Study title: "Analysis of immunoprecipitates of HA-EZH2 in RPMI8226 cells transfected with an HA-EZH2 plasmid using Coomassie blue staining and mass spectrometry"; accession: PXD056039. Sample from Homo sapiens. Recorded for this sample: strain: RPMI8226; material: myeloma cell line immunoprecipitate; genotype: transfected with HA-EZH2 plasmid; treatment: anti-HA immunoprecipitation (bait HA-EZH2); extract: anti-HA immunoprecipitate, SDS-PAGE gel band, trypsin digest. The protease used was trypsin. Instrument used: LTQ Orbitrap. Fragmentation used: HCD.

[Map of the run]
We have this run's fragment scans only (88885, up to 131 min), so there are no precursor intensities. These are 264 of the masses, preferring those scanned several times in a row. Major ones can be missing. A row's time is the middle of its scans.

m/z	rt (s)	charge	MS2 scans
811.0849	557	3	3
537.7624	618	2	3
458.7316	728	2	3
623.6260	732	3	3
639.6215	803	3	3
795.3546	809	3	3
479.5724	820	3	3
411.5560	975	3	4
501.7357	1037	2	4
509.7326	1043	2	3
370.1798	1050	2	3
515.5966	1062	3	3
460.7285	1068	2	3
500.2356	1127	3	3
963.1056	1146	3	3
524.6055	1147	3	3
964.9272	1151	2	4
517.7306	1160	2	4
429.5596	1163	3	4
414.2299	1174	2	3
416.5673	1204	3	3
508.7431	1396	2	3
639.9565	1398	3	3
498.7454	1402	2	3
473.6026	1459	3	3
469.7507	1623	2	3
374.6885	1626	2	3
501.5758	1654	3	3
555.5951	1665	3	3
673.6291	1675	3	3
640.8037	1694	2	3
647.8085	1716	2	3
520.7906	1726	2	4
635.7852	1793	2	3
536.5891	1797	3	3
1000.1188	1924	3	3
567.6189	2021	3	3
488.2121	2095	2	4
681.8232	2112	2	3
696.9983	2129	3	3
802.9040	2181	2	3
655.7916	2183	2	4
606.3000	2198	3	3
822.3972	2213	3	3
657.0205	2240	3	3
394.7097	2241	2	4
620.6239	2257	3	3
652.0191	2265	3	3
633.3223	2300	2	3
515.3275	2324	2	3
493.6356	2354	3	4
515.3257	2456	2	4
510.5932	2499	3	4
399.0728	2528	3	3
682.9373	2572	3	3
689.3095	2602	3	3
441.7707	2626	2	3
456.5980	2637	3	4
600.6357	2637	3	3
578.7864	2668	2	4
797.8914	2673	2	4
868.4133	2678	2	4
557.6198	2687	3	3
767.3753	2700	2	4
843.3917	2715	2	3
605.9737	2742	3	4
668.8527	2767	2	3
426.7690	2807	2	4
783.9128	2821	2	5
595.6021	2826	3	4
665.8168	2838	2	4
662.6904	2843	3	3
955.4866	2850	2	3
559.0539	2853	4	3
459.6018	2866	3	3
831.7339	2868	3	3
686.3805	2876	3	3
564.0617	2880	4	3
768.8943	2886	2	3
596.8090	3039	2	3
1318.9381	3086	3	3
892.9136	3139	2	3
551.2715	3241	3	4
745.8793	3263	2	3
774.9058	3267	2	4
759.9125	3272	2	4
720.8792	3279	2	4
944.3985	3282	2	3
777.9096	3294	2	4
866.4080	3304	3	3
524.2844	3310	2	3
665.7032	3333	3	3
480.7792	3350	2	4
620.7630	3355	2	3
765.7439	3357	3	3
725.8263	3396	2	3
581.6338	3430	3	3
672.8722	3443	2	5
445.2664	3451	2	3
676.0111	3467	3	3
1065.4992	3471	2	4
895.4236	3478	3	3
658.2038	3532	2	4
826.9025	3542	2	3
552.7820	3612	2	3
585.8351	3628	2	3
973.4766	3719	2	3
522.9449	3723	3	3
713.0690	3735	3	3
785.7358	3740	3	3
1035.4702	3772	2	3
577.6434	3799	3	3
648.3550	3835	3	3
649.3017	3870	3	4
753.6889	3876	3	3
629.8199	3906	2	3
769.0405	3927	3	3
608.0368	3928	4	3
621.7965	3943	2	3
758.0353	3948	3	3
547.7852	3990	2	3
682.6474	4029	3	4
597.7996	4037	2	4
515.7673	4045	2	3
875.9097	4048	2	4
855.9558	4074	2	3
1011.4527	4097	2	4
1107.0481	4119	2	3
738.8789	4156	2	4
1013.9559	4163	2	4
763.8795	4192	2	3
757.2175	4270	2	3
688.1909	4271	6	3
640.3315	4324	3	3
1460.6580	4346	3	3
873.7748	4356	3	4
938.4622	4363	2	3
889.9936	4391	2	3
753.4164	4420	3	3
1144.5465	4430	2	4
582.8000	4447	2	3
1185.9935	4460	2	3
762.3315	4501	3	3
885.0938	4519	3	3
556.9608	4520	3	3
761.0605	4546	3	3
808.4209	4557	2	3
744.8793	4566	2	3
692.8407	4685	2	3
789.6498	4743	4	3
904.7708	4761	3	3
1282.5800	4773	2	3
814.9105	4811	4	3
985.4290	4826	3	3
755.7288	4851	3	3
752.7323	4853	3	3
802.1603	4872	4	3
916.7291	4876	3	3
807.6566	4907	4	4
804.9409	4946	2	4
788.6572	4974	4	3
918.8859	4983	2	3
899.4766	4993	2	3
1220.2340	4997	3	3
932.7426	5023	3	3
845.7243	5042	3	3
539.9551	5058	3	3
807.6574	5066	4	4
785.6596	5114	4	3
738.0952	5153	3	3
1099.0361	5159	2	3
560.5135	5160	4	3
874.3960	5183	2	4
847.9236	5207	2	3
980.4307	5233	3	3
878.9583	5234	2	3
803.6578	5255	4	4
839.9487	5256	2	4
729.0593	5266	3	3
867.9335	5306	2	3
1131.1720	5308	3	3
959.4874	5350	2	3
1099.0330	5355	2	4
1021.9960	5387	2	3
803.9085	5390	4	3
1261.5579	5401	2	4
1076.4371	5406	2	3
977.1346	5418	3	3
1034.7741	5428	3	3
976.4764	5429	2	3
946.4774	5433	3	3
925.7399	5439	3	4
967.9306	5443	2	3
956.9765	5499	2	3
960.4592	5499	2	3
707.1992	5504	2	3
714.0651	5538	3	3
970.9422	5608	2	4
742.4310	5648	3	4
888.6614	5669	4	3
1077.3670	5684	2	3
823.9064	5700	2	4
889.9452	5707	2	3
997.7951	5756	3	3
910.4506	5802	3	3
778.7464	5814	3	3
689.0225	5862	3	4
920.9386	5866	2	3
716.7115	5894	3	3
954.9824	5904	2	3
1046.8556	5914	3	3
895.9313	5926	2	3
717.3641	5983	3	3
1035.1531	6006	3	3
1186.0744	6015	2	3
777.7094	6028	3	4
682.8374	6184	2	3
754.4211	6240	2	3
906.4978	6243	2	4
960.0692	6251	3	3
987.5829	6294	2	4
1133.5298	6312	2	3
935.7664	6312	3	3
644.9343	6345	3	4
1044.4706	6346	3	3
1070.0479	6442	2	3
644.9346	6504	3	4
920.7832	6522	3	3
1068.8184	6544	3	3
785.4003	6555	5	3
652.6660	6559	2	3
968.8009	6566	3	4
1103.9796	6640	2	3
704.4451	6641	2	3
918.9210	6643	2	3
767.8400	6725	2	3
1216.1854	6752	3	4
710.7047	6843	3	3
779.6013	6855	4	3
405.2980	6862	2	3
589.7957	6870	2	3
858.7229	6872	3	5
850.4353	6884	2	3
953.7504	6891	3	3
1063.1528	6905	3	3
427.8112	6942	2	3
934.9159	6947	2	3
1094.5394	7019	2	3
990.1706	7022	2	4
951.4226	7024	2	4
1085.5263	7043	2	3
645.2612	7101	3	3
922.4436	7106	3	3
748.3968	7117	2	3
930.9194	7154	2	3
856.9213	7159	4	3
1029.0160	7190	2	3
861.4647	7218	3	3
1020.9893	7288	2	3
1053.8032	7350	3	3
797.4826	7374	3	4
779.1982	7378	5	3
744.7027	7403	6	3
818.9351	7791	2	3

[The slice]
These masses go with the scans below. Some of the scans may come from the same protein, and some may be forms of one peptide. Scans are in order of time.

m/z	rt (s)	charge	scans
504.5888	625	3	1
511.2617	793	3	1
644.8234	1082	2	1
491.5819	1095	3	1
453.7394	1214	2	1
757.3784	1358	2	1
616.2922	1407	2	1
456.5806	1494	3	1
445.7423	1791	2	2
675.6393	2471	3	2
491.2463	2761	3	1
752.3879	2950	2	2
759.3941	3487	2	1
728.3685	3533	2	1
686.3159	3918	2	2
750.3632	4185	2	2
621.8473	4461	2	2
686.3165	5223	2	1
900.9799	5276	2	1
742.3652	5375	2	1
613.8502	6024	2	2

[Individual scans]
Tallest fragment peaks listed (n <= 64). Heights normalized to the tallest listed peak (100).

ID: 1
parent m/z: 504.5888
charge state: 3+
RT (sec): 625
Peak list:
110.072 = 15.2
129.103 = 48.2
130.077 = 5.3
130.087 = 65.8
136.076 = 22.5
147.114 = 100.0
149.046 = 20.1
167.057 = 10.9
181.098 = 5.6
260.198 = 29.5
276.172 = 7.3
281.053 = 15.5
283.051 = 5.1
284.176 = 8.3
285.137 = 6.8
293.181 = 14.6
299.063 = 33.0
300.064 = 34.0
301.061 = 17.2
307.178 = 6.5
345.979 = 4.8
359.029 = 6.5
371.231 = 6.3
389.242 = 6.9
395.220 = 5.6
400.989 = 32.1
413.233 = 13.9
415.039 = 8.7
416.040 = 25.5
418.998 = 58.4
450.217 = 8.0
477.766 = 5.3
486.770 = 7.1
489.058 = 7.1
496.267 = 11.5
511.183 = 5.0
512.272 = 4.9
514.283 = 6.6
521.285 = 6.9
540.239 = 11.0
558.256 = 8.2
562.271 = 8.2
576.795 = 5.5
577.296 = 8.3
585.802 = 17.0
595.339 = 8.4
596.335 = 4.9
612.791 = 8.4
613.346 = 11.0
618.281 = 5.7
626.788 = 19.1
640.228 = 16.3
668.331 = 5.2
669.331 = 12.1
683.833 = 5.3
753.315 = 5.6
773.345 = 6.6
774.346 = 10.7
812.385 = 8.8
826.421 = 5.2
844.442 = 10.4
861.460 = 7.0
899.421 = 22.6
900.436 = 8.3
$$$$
Peptide: KFHTVSGSKC(triox)EIK (90%)
Source protein: Heterogeneous nuclear ribonucleoprotein A/B (HNRNPAB, Q99729)
Peak assignments: y1 at 147.114, y2 at 260.198, y3 at 389.242, y4 at 540.239, y5 at 668.331, y7 at 812.385, y8 at 899.421, y8^2+ at 450.217, b2 at 276.172, b3 at 413.233, b4 at 514.283, b5 at 613.346, b5^2+ at 307.178, b8 at 844.442, b9^2+ at 486.770, b10^2+ at 562.271, b11^2+ at 626.788, y1-18 at 129.103, y1-17 at 130.087, y3-18 at 371.231, y12-17^2+ at 683.833, b2-17^2+ at 130.077, b3-18 at 395.220, b4-18 at 496.267, b5-18 at 595.339, b8-18 at 826.421, b9-18^2+ at 477.766, b11-17^2+ at 618.281, internal FH at 285.137, H immonium at 110.072

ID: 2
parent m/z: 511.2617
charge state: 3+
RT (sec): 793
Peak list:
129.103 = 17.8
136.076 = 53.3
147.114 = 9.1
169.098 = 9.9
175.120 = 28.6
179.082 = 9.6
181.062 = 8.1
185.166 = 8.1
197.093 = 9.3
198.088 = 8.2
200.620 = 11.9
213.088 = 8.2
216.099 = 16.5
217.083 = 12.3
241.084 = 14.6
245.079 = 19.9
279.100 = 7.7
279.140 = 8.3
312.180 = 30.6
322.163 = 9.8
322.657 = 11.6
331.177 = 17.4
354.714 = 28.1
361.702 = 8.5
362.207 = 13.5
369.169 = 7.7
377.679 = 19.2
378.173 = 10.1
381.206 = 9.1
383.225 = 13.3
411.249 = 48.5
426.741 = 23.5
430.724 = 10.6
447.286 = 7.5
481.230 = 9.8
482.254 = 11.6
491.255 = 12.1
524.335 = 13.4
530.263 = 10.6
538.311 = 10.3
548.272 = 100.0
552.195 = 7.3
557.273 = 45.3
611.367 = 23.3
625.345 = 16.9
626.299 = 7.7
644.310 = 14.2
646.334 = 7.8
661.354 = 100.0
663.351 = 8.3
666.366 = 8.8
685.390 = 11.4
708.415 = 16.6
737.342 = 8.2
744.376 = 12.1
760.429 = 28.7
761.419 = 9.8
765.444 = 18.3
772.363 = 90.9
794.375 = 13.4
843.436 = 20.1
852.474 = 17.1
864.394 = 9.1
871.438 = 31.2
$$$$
Peptide: SRSPESQVIGENTK (99%)
Source protein: Isoform 2 of Zinc finger Ran-binding domain-containing protein 2 (ZRANB2, O95218-2)
Peak assignments: y1 at 147.114, y3 at 362.207, y4 at 491.255, y5 at 548.272, y6 at 661.354, y7 at 760.429, y13^3+ at 482.254, b3 at 331.177, b5 at 557.273, b5^2+ at 279.140, b6 at 644.310, b6^2+ at 322.657, b7 at 772.363, b8 at 871.438, y1-18 at 129.103, y5-18 at 530.263, b6-18 at 626.299, b7-18^2+ at 377.679, b7-17^2+ at 378.173, a7 at 744.376, a8 at 843.436, internal SQ-18 at 198.088, internal SQ at 216.099, internal ES at 217.083

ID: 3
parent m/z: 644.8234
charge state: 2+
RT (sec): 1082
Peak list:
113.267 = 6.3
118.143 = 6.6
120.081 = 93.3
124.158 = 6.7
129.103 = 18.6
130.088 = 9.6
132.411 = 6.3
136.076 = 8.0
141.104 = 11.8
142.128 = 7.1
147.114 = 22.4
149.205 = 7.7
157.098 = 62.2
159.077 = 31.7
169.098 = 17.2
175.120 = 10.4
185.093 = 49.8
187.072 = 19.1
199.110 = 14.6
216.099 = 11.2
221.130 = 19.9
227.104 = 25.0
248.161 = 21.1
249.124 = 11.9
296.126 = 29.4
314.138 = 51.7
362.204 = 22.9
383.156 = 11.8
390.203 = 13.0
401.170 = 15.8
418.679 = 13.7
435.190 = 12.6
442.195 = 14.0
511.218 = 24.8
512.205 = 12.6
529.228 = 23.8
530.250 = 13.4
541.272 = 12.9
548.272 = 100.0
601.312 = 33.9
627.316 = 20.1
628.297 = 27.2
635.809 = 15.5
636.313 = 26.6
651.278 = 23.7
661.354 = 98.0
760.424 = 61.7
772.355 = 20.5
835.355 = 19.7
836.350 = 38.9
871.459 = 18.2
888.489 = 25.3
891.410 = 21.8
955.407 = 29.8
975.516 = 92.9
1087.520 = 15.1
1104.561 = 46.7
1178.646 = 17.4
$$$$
Relative to scan 2, this peptide measures about 243.13 Da lighter. Recurring here: that scan's y1, y3, y5, y6 and y7. Moved by the same mass: that scan's b5 to 314.138 (b3 here), b6 to 401.170 (b4 here), b7 to 529.228 (b5 here), b8 to 628.297 (b6 here).
Peptide: SPESQVIGENTK (99%)
Source protein: Isoform 2 of Zinc finger Ran-binding domain-containing protein 2 (ZRANB2, O95218-2)
Peak assignments: y1 at 147.114, y2 at 248.161, y3 at 362.204, y5 at 548.272, y6 at 661.354, y7 at 760.424, y8 at 888.489, y9 at 975.516, y10 at 1104.561, y11^2+ at 601.312, b2 at 185.093, b3 at 314.138, b4 at 401.170, b5 at 529.228, b6 at 628.297, y1-18 at 129.103, y1-17 at 130.088, y8-17 at 871.459, y10-17 at 1087.520, b3-18 at 296.126, b4-18 at 383.156, b5-18 at 511.218, b5-17 at 512.205, a2 at 157.098, parent-17^2+ at 636.313, internal GE-28 at 159.077, internal GE at 187.072, internal PE-28 at 199.110, internal SQ at 216.099, internal PE at 227.104, internal PESQ at 442.195

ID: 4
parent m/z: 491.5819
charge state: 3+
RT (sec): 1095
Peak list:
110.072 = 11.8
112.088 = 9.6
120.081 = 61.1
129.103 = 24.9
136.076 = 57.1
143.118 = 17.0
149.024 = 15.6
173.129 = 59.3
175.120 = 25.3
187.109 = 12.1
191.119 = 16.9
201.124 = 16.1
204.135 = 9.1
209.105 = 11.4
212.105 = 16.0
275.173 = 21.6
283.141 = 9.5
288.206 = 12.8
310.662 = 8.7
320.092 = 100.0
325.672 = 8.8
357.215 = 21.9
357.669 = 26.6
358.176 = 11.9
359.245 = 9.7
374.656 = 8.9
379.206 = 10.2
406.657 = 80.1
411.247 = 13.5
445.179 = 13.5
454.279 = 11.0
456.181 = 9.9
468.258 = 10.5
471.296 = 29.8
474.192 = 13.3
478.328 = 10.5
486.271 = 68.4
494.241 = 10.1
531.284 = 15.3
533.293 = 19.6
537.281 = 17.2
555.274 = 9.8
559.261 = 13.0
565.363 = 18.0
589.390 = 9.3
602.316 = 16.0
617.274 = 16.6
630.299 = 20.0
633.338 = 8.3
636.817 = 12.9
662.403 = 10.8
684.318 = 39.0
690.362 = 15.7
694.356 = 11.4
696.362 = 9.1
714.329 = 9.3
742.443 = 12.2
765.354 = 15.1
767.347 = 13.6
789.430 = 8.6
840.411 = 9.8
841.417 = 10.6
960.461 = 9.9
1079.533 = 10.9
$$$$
Peptide: TVAHAGM(ox)VGFPNAGK (99%)
Source protein: Mitochondrial ribosome-associated GTPase 2 (MTG2, Q9H4K7)
Peak assignments: y2 at 204.135, y3 at 275.173, y5 at 486.271, y6 at 633.338, y7 at 690.362, y8 at 789.430, y13^2+ at 636.817, b2 at 201.124, b6 at 537.281, b7 at 684.318, b9 at 840.411, b10^2+ at 494.241, y1-18 at 129.103, y2-17 at 187.109, a2 at 173.129, internal PNA at 283.141, H immonium at 110.072, F immonium at 120.081

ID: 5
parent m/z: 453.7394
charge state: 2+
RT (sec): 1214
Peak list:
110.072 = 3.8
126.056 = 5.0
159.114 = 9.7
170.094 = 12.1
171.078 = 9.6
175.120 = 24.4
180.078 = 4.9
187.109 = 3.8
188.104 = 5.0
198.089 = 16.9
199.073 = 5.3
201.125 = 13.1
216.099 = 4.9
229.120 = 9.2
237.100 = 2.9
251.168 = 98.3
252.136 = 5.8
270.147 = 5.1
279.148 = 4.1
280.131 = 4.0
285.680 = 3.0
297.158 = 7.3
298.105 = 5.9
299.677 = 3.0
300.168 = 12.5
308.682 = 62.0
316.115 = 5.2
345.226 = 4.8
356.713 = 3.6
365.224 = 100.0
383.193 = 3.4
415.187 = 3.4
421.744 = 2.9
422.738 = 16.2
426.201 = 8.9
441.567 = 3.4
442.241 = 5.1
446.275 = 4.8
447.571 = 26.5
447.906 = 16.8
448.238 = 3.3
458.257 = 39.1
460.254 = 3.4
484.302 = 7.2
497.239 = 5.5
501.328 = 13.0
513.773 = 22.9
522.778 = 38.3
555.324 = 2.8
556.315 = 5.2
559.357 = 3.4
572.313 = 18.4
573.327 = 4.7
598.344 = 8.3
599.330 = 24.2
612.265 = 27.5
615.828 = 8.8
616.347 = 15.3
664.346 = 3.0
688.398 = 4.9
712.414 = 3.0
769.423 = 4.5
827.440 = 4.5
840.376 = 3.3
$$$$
Peptide: M(ox)AELGLTR (90%)
Source protein: Ankyrin repeat and SOCS box protein 6 (ASB6, Q9NWX5)
Peak assignments: y1 at 175.120, y4 at 446.275, y5 at 559.357, y6 at 688.398, parent-64^2+ at 421.744

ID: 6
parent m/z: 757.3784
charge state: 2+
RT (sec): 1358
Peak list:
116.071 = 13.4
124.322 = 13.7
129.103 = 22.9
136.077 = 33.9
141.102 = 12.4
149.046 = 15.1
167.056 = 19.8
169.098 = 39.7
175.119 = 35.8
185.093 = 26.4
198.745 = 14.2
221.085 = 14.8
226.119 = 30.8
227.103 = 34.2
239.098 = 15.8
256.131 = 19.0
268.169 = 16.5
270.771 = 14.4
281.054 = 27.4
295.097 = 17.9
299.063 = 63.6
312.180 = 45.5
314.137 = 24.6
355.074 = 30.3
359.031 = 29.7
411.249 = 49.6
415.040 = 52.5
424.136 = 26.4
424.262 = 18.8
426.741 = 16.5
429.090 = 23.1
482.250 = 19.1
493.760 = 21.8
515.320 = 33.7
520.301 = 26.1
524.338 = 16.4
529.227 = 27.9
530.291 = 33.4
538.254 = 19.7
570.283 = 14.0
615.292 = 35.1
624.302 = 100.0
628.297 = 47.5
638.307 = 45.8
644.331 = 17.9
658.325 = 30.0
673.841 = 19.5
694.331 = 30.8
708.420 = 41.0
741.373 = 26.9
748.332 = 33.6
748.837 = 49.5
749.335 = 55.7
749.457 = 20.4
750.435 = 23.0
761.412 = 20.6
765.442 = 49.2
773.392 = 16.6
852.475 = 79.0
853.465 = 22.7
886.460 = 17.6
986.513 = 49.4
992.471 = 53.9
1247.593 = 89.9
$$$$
Relative to scan 3, the neutral mass is about 225.11 Da heavier. Shared peaks include that scan's b2, b3, b5 and b6. Moved by the same mass: scan 3's y5 to 773.392 (y7 here), y6 to 886.460 (y8 here).
Peptide: SPESQVIGENTKQP (90%)
Source protein: Isoform 2 of Zinc finger Ran-binding domain-containing protein 2 (ZRANB2, O95218-2)
Peak assignments: y1 at 116.071, y7 at 773.392, y8 at 886.460, b2 at 185.093, b3 at 314.137, b5 at 529.227, b6 at 628.297, b7 at 741.373, y2-18 at 226.119, y2-17 at 227.103, y5-17 at 570.283

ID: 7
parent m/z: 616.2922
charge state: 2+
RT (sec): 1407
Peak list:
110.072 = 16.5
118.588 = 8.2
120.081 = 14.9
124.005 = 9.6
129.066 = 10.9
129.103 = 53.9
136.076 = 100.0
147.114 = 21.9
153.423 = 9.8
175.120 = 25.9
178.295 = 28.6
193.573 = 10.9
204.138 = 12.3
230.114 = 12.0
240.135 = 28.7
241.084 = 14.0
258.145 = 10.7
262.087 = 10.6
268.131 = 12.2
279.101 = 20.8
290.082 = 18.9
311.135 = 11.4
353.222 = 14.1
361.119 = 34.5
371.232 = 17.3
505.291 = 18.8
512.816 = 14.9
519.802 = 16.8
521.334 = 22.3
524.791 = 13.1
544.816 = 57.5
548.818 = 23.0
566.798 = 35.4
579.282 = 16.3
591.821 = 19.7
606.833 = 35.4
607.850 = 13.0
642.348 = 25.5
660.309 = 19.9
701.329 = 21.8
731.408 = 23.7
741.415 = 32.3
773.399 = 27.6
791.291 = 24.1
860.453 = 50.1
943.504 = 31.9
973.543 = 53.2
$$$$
Peptide: none found

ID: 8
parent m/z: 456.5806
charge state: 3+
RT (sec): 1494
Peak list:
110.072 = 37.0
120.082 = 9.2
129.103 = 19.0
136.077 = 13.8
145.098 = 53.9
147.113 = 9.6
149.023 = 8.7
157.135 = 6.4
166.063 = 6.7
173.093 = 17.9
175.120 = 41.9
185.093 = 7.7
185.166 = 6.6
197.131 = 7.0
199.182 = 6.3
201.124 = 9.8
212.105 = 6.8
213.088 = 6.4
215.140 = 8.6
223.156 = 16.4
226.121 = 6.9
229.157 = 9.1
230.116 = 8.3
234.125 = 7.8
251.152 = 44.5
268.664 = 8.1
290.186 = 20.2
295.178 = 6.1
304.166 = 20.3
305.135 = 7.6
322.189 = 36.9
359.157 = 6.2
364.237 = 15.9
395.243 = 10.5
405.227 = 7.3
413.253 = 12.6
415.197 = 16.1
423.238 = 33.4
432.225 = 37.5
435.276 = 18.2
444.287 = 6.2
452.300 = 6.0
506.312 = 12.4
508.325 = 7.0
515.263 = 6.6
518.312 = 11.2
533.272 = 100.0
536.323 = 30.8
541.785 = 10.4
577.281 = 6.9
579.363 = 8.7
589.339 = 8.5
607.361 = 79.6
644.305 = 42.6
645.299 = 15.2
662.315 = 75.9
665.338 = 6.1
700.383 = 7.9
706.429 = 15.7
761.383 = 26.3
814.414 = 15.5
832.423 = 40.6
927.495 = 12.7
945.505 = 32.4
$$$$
Peptide: TALHLAVETQER (99%)
Source protein: NF-kappa-B inhibitor epsilon (NFKBIE, O00221)
Peak assignments: y1 at 175.120, y2 at 304.166, y3 at 432.225, y4 at 533.272, y5 at 662.315, y6 at 761.383, y7 at 832.423, y8 at 945.505, y9^2+ at 541.785, b2 at 173.093, b4 at 423.238, b5 at 536.323, b5^2+ at 268.664, b6 at 607.361, b7 at 706.429, y3-17 at 415.197, y4-18 at 515.263, y5-18 at 644.305, y7-18 at 814.414, y8-18 at 927.495, b4-18 at 405.227, b5-18 at 518.312, b6-18^2+ at 295.178, a2 at 145.098, a4 at 395.243, a5 at 508.325, a6 at 579.363, internal TQ-18 at 212.105, internal LH-28 at 223.156, internal TQ at 230.116, internal LH at 251.152, internal ALH at 322.189, internal ETQ at 359.157, internal LHL at 364.237, internal ALHL at 435.276, H immonium at 110.072

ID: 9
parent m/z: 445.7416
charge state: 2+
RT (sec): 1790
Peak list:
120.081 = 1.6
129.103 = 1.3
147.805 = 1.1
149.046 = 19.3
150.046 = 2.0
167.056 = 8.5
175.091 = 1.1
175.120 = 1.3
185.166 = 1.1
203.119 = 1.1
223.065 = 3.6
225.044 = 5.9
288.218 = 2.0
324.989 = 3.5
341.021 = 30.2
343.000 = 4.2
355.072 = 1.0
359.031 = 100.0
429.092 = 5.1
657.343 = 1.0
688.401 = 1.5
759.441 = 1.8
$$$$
Peptide: MAELGLTR (90%)
Source protein: Ankyrin repeat and SOCS box protein 6 (ASB6, Q9NWX5)
Peak assignments: y1 at 175.120, y6 at 688.401, y7 at 759.441, a2 at 175.091

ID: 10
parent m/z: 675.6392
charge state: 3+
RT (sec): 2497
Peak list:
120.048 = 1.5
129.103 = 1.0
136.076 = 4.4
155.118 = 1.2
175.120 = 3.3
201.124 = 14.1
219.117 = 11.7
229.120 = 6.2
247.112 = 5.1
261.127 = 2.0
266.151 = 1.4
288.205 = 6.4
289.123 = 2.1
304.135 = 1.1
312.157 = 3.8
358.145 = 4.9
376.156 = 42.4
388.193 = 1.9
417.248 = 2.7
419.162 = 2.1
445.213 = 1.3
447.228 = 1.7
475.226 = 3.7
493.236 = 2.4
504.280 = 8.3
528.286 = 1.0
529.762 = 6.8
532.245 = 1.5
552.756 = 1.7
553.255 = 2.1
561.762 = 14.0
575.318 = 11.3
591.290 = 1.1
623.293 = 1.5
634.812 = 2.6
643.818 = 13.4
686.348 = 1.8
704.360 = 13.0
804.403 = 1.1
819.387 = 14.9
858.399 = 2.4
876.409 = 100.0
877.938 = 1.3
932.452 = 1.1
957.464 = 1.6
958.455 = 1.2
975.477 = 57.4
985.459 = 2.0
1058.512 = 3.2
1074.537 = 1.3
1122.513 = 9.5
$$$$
Peptide: no peptide assigned

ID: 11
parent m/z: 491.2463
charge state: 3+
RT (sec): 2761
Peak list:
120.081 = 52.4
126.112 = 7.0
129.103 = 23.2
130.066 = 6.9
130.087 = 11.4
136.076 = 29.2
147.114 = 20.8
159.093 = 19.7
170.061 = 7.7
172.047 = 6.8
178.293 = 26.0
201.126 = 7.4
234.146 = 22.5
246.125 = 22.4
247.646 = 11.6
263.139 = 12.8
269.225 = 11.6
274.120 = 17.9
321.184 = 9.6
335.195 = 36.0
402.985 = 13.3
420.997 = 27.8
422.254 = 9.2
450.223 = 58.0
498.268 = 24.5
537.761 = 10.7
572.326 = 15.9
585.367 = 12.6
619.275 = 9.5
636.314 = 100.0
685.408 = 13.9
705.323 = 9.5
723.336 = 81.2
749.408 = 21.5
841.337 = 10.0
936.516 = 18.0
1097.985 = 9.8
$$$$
Peptide: KM(ox)FVGGLSWDTSK (99%)
Source protein: Heterogeneous nuclear ribonucleoprotein A/B (HNRNPAB, Q99729)
Peak assignments: y1 at 147.114, y2 at 234.146, y3 at 335.195, y4 at 450.223, y6 at 723.336, b7 at 749.408, y1-18 at 129.103, y1-17 at 130.087, y5-17 at 619.275, y6-18 at 705.323, b6-64 at 572.326, b7-64 at 685.408, internal LS at 201.126, internal SW-28 at 246.125, internal SW at 274.120, F immonium at 120.081

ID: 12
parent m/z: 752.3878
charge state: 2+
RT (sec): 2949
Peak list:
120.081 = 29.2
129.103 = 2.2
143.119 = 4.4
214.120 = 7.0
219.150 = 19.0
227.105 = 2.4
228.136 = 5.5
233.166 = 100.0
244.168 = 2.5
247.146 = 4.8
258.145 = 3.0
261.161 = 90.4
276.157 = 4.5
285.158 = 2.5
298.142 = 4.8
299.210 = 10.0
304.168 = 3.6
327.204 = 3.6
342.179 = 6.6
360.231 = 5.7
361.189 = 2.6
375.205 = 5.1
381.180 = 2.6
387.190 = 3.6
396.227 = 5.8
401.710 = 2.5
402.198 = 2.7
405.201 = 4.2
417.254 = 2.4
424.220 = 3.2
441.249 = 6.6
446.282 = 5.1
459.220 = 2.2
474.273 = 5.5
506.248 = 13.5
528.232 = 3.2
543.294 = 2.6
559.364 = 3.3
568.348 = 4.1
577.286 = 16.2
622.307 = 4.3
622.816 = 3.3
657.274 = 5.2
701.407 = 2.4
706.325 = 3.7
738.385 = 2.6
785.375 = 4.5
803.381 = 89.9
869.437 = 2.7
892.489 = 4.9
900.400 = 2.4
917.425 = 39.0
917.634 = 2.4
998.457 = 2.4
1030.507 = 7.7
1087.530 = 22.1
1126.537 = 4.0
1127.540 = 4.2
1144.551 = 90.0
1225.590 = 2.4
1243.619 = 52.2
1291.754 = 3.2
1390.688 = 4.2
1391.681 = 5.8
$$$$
Peptide: IFVGGLNPEATEEK (99%)
Source protein: a variant or close relative of Heterogeneous nuclear ribonucleoprotein A/B (HNRNPAB, Q99729)
Peak assignments: y2 at 276.157, y3 at 405.201, y4 at 506.248, y5 at 577.286, y6 at 706.325, y7 at 803.381, y7^2+ at 402.198, y8 at 917.425, y8^2+ at 459.220, y9 at 1030.507, y10 at 1087.530, y11 at 1144.551, y12 at 1243.619, y12^2+ at 622.307, y13 at 1390.688, b2 at 261.161, b3 at 360.231, b4 at 417.254, b5 at 474.273, b7 at 701.407, y1-18 at 129.103, y2-18 at 258.145, y3-18 at 387.190, y7-18 at 785.375, y8-17 at 900.400, y11-18 at 1126.537, y11-17 at 1127.540, a2 at 233.166, internal VGG at 214.120, internal FV-28 at 219.150, internal PE at 227.105, internal LN at 228.136, internal FV at 247.146, internal GLN at 285.158, internal PEA at 298.142, internal FVG at 304.168, internal VGGL at 327.204, internal GGLN at 342.179, internal FVGG at 361.189, internal PEATE at 528.232, internal PEATEE at 657.274, F immonium at 120.081, y13 iso1 at 1391.681

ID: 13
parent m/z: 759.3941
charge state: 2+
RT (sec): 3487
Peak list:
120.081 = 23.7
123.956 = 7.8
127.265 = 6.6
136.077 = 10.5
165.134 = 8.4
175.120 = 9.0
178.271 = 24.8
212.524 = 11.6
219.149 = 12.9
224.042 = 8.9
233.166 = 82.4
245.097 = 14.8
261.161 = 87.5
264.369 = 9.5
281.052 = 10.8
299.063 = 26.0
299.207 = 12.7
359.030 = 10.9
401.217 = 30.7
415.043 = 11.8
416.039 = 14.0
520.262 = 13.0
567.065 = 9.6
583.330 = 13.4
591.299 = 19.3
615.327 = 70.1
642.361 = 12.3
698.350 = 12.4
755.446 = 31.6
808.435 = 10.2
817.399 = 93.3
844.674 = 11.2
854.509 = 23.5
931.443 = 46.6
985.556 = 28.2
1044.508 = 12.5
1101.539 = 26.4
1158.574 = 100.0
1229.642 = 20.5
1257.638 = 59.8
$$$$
Peptide: IFVGGLNPEATE(me)EK (45%); else IFVGGLNPEATEE(me)K (45%)
Source protein: a variant or close relative of Heterogeneous nuclear ribonucleoprotein A/B (HNRNPAB, Q99729)
Peak assignments (first sequence): y4 at 520.262, y5 at 591.299, y7 at 817.399, y8 at 931.443, y10 at 1101.539, y11 at 1158.574, y12 at 1257.638, b2 at 261.161, a2 at 233.166, F immonium at 120.081

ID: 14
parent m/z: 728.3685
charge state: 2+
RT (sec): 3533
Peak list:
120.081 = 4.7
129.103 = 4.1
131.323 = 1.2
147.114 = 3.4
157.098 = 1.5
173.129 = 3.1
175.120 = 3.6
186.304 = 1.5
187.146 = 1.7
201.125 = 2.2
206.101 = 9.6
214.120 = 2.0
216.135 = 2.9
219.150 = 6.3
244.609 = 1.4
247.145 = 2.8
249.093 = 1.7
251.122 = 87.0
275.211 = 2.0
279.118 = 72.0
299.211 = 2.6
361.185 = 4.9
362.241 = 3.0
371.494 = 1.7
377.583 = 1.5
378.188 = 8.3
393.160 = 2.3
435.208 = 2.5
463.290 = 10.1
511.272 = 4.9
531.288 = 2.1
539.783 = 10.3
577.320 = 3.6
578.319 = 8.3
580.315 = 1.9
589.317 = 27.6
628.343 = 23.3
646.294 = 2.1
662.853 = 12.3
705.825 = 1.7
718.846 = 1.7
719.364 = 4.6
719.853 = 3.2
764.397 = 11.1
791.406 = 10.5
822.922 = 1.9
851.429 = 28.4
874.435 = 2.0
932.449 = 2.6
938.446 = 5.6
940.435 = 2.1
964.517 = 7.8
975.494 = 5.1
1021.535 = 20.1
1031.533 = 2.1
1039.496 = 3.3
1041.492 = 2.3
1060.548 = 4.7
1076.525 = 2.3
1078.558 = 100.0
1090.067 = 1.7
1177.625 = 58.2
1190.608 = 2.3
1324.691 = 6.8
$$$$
Peptide: MFVGGLSWDTSKK (99%)
Source protein: Heterogeneous nuclear ribonucleoprotein A/B (HNRNPAB, Q99729)
Peak assignments: y1 at 147.114, y2 at 275.211, y3 at 362.241, y4 at 463.290, y5 at 578.319, y6 at 764.397, y7 at 851.429, y8 at 964.517, y9 at 1021.535, y9^2+ at 511.272, y10 at 1078.558, y10^2+ at 539.783, y11 at 1177.625, y11^2+ at 589.317, y12 at 1324.691, y12^2+ at 662.853, b2 at 279.118, b3 at 378.188, b4 at 435.208, y1-18 at 129.103, y10-18 at 1060.548, y11-18^2+ at 580.315, a2 at 251.122, parent-18^2+ at 719.364, parent-17^2+ at 719.853, internal VG at 157.098, internal LS-28 at 173.129, internal LS at 201.125, internal VGG at 214.120, internal SK at 216.135, internal FV-28 at 219.150, internal FV at 247.145, F immonium at 120.081

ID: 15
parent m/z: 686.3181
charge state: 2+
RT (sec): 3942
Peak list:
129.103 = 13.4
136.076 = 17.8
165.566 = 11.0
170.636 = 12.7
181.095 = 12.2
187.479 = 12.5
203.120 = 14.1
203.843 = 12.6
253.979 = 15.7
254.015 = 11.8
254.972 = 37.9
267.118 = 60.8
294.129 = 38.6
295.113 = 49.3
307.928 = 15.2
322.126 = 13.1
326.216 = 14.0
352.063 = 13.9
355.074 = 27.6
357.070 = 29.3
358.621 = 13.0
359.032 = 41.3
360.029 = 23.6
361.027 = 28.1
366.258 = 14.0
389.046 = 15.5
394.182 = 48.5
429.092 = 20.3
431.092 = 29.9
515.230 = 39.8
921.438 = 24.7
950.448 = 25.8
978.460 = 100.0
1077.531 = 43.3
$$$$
Peptide: M(ox)FVGGLSWDTS(fo)K (15%); else M(ox)FVGGLS(fo)WDTSK (15%); else M(ox)FVGGLSWDT(fo)SK (5%)
Source protein: Heterogeneous nuclear ribonucleoprotein A/B (HNRNPAB, Q99729), if the peptide is right
Peak assignments (first sequence): y8 at 921.438, y9 at 978.460, y10 at 1077.531, b2 at 295.113, b3 at 394.182, y1-18 at 129.103, a2 at 267.118

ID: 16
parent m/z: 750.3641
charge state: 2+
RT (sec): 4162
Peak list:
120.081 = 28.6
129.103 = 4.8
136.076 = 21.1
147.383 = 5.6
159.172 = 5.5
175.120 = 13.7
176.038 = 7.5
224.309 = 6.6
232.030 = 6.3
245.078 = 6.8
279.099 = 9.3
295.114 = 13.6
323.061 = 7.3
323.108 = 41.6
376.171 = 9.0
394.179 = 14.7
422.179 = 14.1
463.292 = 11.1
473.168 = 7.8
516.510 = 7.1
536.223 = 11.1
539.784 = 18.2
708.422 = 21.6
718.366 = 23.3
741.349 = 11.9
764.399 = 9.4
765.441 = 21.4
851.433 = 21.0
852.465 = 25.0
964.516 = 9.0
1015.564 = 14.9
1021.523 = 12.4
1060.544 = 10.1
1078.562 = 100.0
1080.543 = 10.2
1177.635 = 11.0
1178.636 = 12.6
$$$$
Compared with scan 14, the neutral mass is about 43.99 Da heavier. Shared peaks include scan 14's y4, y6, y7, y8, y10, y10^2+ and y11. Shifted by that mass: that scan's b2 to 323.108, b3 to 422.179.
Peptide: (fo)-M(ox)FVGGLSWDTSKK (90%)
Source protein: Heterogeneous nuclear ribonucleoprotein A/B (HNRNPAB, Q99729)
Peak assignments: y4 at 463.292, y6 at 764.399, y7 at 851.433, y8 at 964.516, y10 at 1078.562, y10^2+ at 539.784, y11 at 1177.635, b1 at 176.038, b2 at 323.108, b3 at 422.179, b5 at 536.223, y1-18 at 129.103, y10-18 at 1060.544, a2 at 295.114, a3 at 394.179, parent-64^2+ at 718.366, F immonium at 120.081, y11 iso1 at 1178.636

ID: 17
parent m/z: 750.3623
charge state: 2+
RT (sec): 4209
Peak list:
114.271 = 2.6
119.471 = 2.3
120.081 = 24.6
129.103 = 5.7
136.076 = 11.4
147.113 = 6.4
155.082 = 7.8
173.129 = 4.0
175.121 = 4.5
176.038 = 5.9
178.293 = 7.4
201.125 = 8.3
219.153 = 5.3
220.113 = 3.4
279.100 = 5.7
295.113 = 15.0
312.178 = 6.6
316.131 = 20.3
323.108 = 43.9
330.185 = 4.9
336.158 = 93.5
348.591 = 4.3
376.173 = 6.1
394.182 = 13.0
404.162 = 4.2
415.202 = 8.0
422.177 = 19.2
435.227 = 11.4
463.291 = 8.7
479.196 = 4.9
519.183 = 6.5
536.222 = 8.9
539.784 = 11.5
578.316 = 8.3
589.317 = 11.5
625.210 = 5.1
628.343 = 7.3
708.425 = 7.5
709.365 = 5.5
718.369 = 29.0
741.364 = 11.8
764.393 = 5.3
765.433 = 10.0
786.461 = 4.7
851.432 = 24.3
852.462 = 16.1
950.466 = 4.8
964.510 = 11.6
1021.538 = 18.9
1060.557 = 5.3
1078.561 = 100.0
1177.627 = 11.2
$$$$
Same precursor as scan 16. Recurring here: that scan's b5, y4, y6, y7, y8, y10, y10^2+ and y11.
Peptide: (fo)-M(ox)FVGGLSWDTSKK (90%)
Source protein: Heterogeneous nuclear ribonucleoprotein A/B (HNRNPAB, Q99729)
Peak assignments: y1 at 147.113, y4 at 463.291, y5 at 578.316, y6 at 764.393, y7 at 851.432, y8 at 964.510, y9 at 1021.538, y10 at 1078.561, y10^2+ at 539.784, y11 at 1177.627, y11^2+ at 589.317, b1 at 176.038, b2 at 323.108, b3 at 422.177, b4 at 479.196, b5 at 536.222, y1-18 at 129.103, y10-18 at 1060.557, b3-18 at 404.162, b4-64 at 415.202, a2 at 295.113, a3 at 394.182, parent-64^2+ at 718.369, parent-18^2+ at 741.364, internal LS-28 at 173.129, internal LS at 201.125, F immonium at 120.081

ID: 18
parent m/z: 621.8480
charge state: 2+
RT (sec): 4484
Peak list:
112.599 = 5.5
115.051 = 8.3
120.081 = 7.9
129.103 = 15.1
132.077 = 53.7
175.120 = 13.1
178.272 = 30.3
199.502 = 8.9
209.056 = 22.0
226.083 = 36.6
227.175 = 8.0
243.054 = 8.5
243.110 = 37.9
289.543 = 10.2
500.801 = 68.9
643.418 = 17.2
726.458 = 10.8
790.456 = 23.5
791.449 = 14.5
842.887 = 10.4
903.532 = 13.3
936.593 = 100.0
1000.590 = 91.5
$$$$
Peptide: NQPLM(ox)ELLLR (99%)
Source protein: NF-kappa-B inhibitor epsilon (NFKBIE, O00221)
Peak assignments: y1 at 175.120, y5 at 643.418, y6 at 790.456, y7 at 903.532, y8 at 1000.590, y8^2+ at 500.801, b2 at 243.110, y6-64 at 726.458, y8-64 at 936.593, b2-17 at 226.083, internal LL at 227.175

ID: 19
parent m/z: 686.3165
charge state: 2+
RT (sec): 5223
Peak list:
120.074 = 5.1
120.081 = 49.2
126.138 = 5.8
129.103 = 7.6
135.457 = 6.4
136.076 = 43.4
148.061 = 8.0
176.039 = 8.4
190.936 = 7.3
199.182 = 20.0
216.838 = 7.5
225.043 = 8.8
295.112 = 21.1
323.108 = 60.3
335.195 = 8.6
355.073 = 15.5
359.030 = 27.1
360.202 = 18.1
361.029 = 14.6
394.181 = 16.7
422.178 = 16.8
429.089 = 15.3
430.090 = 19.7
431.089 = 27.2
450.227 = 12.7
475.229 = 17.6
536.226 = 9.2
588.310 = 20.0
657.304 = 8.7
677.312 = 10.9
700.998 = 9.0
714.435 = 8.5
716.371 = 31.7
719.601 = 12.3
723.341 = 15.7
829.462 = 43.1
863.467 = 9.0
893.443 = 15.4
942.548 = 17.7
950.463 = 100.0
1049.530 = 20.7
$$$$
Relative to scan 17, the neutral mass is about 128.09 Da lighter. The peaks in common include that scan's b1, b2, b3 and b5. Moved by the same mass: scan 17's y4 to 335.195 (y3 here), y5 to 450.227 (y4 here), y7 to 723.341 (y6 here), y9 to 893.443 (y8 here), y10 to 950.463 (y9 here).
Peptide: (fo)-M(ox)FVGGLSWDTSK (90%)
Source protein: Heterogeneous nuclear ribonucleoprotein A/B (HNRNPAB, Q99729)
Peak assignments: y3 at 335.195, y4 at 450.227, y6 at 723.341, y8 at 893.443, y9 at 950.463, y10 at 1049.530, b1 at 176.039, b2 at 323.108, b3 at 422.178, b5 at 536.226, y1-18 at 129.103, a2 at 295.112, a3 at 394.181, parent-18^2+ at 677.312, F immonium at 120.081

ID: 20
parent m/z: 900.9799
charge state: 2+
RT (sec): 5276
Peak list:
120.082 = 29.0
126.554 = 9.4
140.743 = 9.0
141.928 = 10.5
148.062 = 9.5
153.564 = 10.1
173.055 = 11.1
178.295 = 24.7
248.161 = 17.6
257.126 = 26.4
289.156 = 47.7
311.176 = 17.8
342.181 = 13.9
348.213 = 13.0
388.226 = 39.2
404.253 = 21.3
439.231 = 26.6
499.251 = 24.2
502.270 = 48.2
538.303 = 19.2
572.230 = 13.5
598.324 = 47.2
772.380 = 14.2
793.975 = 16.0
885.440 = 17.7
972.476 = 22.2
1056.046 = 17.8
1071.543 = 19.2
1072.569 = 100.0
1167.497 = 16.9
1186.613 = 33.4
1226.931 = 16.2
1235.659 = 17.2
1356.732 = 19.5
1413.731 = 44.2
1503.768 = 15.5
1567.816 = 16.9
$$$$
Peptide: (fo)-IFVGGLNPEATEEKIR (40%)
Source protein: a variant or close relative of Heterogeneous nuclear ribonucleoprotein A/B (HNRNPAB, Q99729), if the peptide is right
Peak assignments: y9 at 1072.569, y10 at 1186.613, y12 at 1356.732, y13 at 1413.731, b2 at 289.156, b3 at 388.226, b5 at 502.270, internal GGLN at 342.181, F immonium at 120.082

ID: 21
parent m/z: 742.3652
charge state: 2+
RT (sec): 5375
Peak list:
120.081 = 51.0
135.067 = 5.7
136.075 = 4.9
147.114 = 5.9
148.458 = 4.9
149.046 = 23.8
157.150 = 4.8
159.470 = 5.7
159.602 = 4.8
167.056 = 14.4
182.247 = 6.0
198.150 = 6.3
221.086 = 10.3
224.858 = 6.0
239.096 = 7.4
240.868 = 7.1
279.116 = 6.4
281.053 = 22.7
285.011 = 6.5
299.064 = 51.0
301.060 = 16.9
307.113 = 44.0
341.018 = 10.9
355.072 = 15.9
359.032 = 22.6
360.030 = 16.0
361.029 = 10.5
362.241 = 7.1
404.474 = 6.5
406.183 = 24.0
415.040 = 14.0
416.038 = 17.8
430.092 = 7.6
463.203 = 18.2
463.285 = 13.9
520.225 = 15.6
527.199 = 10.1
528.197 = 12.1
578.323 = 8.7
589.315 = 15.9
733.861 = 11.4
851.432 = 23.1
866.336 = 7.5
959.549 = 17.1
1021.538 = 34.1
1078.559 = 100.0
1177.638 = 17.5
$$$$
Relative to scan 17, the neutral mass is about 15.99 Da lighter. Shared peaks include that scan's y1, y4, y5, y7, y9, y10, y11 and y11^2+. Moved by the same mass: scan 17's b2 to 307.113, b3 to 406.183, b4 to 463.203, b5 to 520.225.
Peptide: (fo)-MFVGGLSWDTSKK (85%)
Source protein: Heterogeneous nuclear ribonucleoprotein A/B (HNRNPAB, Q99729)
Peak assignments: y1 at 147.114, y3 at 362.241, y4 at 463.285, y5 at 578.323, y7 at 851.432, y9 at 1021.538, y10 at 1078.559, y11 at 1177.638, y11^2+ at 589.315, b2 at 307.113, b3 at 406.183, b4 at 463.203, b5 at 520.225, a2 at 279.116, parent-17^2+ at 733.861, F immonium at 120.081

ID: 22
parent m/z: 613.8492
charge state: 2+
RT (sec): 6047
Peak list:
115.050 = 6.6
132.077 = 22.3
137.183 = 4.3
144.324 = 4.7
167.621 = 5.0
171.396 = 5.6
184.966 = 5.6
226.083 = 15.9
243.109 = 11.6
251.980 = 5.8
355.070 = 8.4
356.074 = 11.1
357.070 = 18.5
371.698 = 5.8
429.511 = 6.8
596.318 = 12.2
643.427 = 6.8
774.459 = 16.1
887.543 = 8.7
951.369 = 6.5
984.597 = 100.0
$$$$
Relative to scan 18, this peptide measures about 16.00 Da lighter. Shared peaks include that scan's b2. Shifted by that mass: scan 18's y6 to 774.459, y7 to 887.543, y8 to 984.597.
Peptide: NQPLMELLLR (90%)
Source protein: NF-kappa-B inhibitor epsilon (NFKBIE, O00221)
Peak assignments: y6 at 774.459, y7 at 887.543, y8 at 984.597, b2 at 243.109, b2-17 at 226.083

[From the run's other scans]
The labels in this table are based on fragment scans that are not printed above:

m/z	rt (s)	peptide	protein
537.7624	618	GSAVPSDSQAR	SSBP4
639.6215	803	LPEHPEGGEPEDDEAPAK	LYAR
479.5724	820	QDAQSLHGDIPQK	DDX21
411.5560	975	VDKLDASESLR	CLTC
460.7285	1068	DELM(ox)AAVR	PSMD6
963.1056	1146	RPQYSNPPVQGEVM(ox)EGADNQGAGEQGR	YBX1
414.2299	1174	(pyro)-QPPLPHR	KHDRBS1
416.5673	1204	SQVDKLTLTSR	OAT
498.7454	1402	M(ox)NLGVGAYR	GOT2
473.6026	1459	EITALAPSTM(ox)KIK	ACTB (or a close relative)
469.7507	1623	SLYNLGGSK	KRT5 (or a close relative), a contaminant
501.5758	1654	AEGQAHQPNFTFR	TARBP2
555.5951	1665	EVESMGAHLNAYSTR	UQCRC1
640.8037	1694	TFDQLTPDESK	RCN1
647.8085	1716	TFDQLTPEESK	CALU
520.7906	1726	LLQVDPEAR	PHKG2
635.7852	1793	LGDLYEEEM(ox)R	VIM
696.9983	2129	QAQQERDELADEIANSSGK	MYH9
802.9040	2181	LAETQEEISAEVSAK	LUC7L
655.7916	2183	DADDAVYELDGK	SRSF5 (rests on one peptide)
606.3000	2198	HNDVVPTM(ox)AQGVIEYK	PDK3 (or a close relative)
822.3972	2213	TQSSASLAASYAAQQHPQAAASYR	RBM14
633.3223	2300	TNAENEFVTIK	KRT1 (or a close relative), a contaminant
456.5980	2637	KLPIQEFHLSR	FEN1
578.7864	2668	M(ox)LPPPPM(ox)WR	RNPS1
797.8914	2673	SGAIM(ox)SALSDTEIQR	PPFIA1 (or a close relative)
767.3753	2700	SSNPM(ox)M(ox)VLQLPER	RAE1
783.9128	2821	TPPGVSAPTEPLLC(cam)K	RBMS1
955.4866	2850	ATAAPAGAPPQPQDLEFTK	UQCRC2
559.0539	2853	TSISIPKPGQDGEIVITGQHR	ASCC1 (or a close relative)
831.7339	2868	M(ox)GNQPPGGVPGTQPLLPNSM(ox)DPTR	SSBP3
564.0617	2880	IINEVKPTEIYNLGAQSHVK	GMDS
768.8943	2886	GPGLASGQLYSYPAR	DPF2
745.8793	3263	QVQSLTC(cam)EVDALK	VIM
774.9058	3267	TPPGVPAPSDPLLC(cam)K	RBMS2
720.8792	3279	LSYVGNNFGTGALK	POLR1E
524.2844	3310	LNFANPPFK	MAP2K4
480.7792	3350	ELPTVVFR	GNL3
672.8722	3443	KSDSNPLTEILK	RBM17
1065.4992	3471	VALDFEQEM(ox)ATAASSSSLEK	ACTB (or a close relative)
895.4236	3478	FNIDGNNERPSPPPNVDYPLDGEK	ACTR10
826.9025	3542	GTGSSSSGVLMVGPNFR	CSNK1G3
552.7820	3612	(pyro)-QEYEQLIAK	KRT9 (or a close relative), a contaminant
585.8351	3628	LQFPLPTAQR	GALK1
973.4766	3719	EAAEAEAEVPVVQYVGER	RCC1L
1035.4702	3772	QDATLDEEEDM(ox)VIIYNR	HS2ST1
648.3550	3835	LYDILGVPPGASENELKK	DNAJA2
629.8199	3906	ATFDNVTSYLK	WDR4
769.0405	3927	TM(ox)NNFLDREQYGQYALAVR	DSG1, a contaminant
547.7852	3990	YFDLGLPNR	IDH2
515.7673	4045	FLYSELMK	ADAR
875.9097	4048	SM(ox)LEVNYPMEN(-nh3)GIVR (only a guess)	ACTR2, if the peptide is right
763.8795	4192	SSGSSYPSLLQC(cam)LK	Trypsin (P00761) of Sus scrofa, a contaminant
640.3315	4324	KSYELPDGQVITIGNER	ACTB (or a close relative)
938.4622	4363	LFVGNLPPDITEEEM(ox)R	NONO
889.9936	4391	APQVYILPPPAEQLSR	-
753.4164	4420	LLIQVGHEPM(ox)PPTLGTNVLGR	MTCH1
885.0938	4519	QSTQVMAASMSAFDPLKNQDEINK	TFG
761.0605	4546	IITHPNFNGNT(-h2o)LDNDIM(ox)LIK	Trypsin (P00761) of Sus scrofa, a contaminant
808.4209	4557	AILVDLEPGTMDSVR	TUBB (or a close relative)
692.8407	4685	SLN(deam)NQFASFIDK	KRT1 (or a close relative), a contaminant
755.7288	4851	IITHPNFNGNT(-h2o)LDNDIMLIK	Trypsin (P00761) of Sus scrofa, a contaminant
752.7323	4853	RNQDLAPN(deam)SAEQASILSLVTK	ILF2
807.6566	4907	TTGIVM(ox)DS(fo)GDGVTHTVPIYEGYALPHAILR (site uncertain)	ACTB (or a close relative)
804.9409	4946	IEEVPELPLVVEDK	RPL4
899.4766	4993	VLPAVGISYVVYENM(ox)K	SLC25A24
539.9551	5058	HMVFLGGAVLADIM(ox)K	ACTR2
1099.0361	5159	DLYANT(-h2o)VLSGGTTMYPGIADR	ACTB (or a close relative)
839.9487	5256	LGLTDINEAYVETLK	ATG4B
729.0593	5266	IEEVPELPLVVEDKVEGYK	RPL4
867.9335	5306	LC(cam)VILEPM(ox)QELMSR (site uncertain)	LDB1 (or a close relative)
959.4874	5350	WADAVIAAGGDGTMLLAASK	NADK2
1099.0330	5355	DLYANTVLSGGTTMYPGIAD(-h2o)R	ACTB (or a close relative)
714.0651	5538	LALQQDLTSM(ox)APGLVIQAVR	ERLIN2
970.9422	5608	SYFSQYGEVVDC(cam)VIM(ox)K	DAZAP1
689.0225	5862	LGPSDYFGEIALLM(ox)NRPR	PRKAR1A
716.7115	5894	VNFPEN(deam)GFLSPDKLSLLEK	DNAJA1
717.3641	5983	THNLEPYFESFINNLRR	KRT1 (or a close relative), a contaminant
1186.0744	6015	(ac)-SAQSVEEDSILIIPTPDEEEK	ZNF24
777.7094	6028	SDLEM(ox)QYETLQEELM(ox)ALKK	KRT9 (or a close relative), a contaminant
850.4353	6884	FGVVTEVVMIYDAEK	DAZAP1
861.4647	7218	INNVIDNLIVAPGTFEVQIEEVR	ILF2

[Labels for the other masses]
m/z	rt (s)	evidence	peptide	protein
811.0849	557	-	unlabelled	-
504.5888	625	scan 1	KFHTVSGSKC(triox)EIK	HNRNPAB
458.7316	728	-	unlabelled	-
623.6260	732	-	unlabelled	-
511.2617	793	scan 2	SRSPESQVIGENTK	ZRANB2
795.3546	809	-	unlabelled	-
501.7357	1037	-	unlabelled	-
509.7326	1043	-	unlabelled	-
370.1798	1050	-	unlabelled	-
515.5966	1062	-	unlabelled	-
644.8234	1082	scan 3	SPESQVIGENTK	ZRANB2
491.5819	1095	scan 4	TVAHAGM(ox)VGFPNAGK	MTG2
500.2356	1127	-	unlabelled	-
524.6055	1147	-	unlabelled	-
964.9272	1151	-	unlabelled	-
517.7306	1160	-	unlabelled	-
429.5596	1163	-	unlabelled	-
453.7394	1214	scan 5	M(ox)AELGLTR	ASB6
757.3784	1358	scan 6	SPESQVIGENTKQP	ZRANB2
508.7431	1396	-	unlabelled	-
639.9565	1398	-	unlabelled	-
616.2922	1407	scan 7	unlabelled	-
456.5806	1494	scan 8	TALHLAVETQER	NFKBIE
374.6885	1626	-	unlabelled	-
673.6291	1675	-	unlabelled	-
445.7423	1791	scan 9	MAELGLTR	ASB6
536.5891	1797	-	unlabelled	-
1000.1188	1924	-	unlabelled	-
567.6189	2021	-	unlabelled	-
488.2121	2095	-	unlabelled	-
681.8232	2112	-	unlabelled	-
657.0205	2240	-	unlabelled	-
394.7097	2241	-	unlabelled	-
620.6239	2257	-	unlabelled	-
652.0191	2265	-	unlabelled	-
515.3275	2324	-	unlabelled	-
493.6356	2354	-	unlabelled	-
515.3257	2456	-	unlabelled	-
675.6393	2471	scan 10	unlabelled	-
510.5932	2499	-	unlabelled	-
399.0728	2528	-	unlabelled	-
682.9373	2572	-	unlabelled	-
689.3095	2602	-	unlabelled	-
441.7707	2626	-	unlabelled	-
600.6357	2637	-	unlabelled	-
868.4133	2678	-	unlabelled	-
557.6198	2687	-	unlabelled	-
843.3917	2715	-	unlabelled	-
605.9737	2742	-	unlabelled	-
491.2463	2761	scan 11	KM(ox)FVGGLSWDTSK	HNRNPAB
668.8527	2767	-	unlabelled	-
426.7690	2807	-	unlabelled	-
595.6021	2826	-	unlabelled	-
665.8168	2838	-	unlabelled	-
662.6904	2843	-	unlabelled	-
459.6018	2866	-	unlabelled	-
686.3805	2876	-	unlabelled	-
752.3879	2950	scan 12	IFVGGLNPEATEEK	a variant or close relative of HNRNPAB
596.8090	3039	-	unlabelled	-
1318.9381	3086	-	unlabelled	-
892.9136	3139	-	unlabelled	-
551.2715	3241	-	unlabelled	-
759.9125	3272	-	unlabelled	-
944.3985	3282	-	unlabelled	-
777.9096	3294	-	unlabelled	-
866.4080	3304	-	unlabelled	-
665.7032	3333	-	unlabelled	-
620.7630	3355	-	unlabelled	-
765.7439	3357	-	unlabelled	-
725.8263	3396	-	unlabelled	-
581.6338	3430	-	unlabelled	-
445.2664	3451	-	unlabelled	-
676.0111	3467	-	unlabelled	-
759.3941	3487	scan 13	IFVGGLNPEATE(me)EK (site uncertain)	a variant or close relative of HNRNPAB
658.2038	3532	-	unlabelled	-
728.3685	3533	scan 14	MFVGGLSWDTSKK	HNRNPAB
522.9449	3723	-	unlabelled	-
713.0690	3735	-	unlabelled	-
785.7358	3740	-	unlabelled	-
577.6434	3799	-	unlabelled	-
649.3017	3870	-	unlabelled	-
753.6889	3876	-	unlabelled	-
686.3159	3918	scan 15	M(ox)FVGGLSWDTS(fo)K (only a guess)	HNRNPAB, if the peptide is right
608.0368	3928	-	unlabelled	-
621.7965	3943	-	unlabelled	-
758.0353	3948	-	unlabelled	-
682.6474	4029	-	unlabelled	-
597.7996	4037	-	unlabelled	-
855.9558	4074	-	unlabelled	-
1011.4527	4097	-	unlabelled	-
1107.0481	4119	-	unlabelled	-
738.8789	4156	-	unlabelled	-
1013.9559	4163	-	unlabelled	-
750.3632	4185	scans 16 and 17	(fo)-M(ox)FVGGLSWDTSKK	HNRNPAB
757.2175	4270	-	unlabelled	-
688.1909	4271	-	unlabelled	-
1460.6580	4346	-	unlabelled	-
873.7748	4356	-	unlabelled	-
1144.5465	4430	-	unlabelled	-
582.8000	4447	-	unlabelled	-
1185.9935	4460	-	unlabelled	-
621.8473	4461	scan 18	NQPLM(ox)ELLLR	NFKBIE
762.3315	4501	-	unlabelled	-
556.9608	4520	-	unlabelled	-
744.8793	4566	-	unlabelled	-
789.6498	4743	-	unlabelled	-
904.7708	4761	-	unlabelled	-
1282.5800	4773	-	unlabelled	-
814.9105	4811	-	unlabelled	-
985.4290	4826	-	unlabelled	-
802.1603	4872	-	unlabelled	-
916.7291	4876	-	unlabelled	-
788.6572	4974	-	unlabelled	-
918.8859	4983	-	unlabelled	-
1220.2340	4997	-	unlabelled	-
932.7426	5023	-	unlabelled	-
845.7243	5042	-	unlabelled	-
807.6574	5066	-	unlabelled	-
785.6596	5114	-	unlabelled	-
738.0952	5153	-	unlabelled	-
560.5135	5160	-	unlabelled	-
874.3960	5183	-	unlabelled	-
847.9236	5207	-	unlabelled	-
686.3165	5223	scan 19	(fo)-M(ox)FVGGLSWDTSK	HNRNPAB
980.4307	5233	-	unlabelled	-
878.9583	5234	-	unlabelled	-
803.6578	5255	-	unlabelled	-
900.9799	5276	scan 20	(fo)-IFVGGLNPEATEEKIR (only a guess)	a variant or close relative of HNRNPAB, if the peptide is right
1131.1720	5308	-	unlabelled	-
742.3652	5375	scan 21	(fo)-MFVGGLSWDTSKK	HNRNPAB
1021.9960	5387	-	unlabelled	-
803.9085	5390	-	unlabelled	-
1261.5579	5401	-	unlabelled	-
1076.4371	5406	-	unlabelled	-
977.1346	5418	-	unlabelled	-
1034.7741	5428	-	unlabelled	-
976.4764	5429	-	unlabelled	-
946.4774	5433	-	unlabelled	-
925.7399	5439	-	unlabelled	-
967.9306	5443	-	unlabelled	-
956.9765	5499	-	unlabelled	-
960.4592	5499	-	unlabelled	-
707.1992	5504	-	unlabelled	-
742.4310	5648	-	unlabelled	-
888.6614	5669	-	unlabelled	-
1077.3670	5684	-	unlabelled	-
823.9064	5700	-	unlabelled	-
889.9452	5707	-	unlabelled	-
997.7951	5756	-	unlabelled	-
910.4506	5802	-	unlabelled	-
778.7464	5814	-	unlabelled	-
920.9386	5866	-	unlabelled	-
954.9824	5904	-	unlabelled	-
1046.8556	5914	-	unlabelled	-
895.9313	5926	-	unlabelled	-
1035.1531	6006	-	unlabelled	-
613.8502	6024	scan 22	NQPLMELLLR	NFKBIE
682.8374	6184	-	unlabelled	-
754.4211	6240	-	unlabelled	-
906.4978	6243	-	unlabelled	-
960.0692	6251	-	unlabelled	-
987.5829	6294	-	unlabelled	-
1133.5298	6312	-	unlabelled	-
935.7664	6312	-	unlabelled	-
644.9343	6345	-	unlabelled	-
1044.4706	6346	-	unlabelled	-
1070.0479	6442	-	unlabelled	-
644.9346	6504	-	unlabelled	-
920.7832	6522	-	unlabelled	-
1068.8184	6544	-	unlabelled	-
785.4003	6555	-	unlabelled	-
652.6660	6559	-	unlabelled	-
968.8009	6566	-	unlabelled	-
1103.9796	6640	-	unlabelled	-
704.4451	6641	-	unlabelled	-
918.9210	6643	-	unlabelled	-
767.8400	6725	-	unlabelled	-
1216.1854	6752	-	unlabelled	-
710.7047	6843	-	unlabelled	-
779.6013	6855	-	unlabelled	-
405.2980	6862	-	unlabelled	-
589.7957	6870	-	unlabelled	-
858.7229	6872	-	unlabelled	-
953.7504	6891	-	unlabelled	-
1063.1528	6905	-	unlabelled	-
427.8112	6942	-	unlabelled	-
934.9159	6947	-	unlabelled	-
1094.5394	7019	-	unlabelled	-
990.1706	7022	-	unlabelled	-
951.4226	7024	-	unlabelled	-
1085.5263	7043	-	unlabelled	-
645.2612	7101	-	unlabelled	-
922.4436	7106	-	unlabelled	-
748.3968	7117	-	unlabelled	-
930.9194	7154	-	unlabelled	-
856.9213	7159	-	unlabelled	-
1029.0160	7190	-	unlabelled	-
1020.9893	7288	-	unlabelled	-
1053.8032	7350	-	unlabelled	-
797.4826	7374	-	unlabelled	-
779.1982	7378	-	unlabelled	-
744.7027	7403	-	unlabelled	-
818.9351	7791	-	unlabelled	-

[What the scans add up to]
- Scans 1, 11, 12, 13, 14, 16, 17, 19 and 21: 5 peptides of Heterogeneous nuclear ribonucleoprotein A/B (HNRNPAB, Q99729) or of its close relatives. Scans 15 and 20 may belong here too.
- Scans 2, 3 and 6: 3 peptides of Isoform 2 of Zinc finger Ran-binding domain-containing protein 2 (ZRANB2, O95218-2). These scans cover residues 305-320 of its 320 residues.
- Scans 8, 18 and 22: 2 peptides of NF-kappa-B inhibitor epsilon (NFKBIE, O00221). These scans cover residues 382-391 and 406-417 of its 500 residues.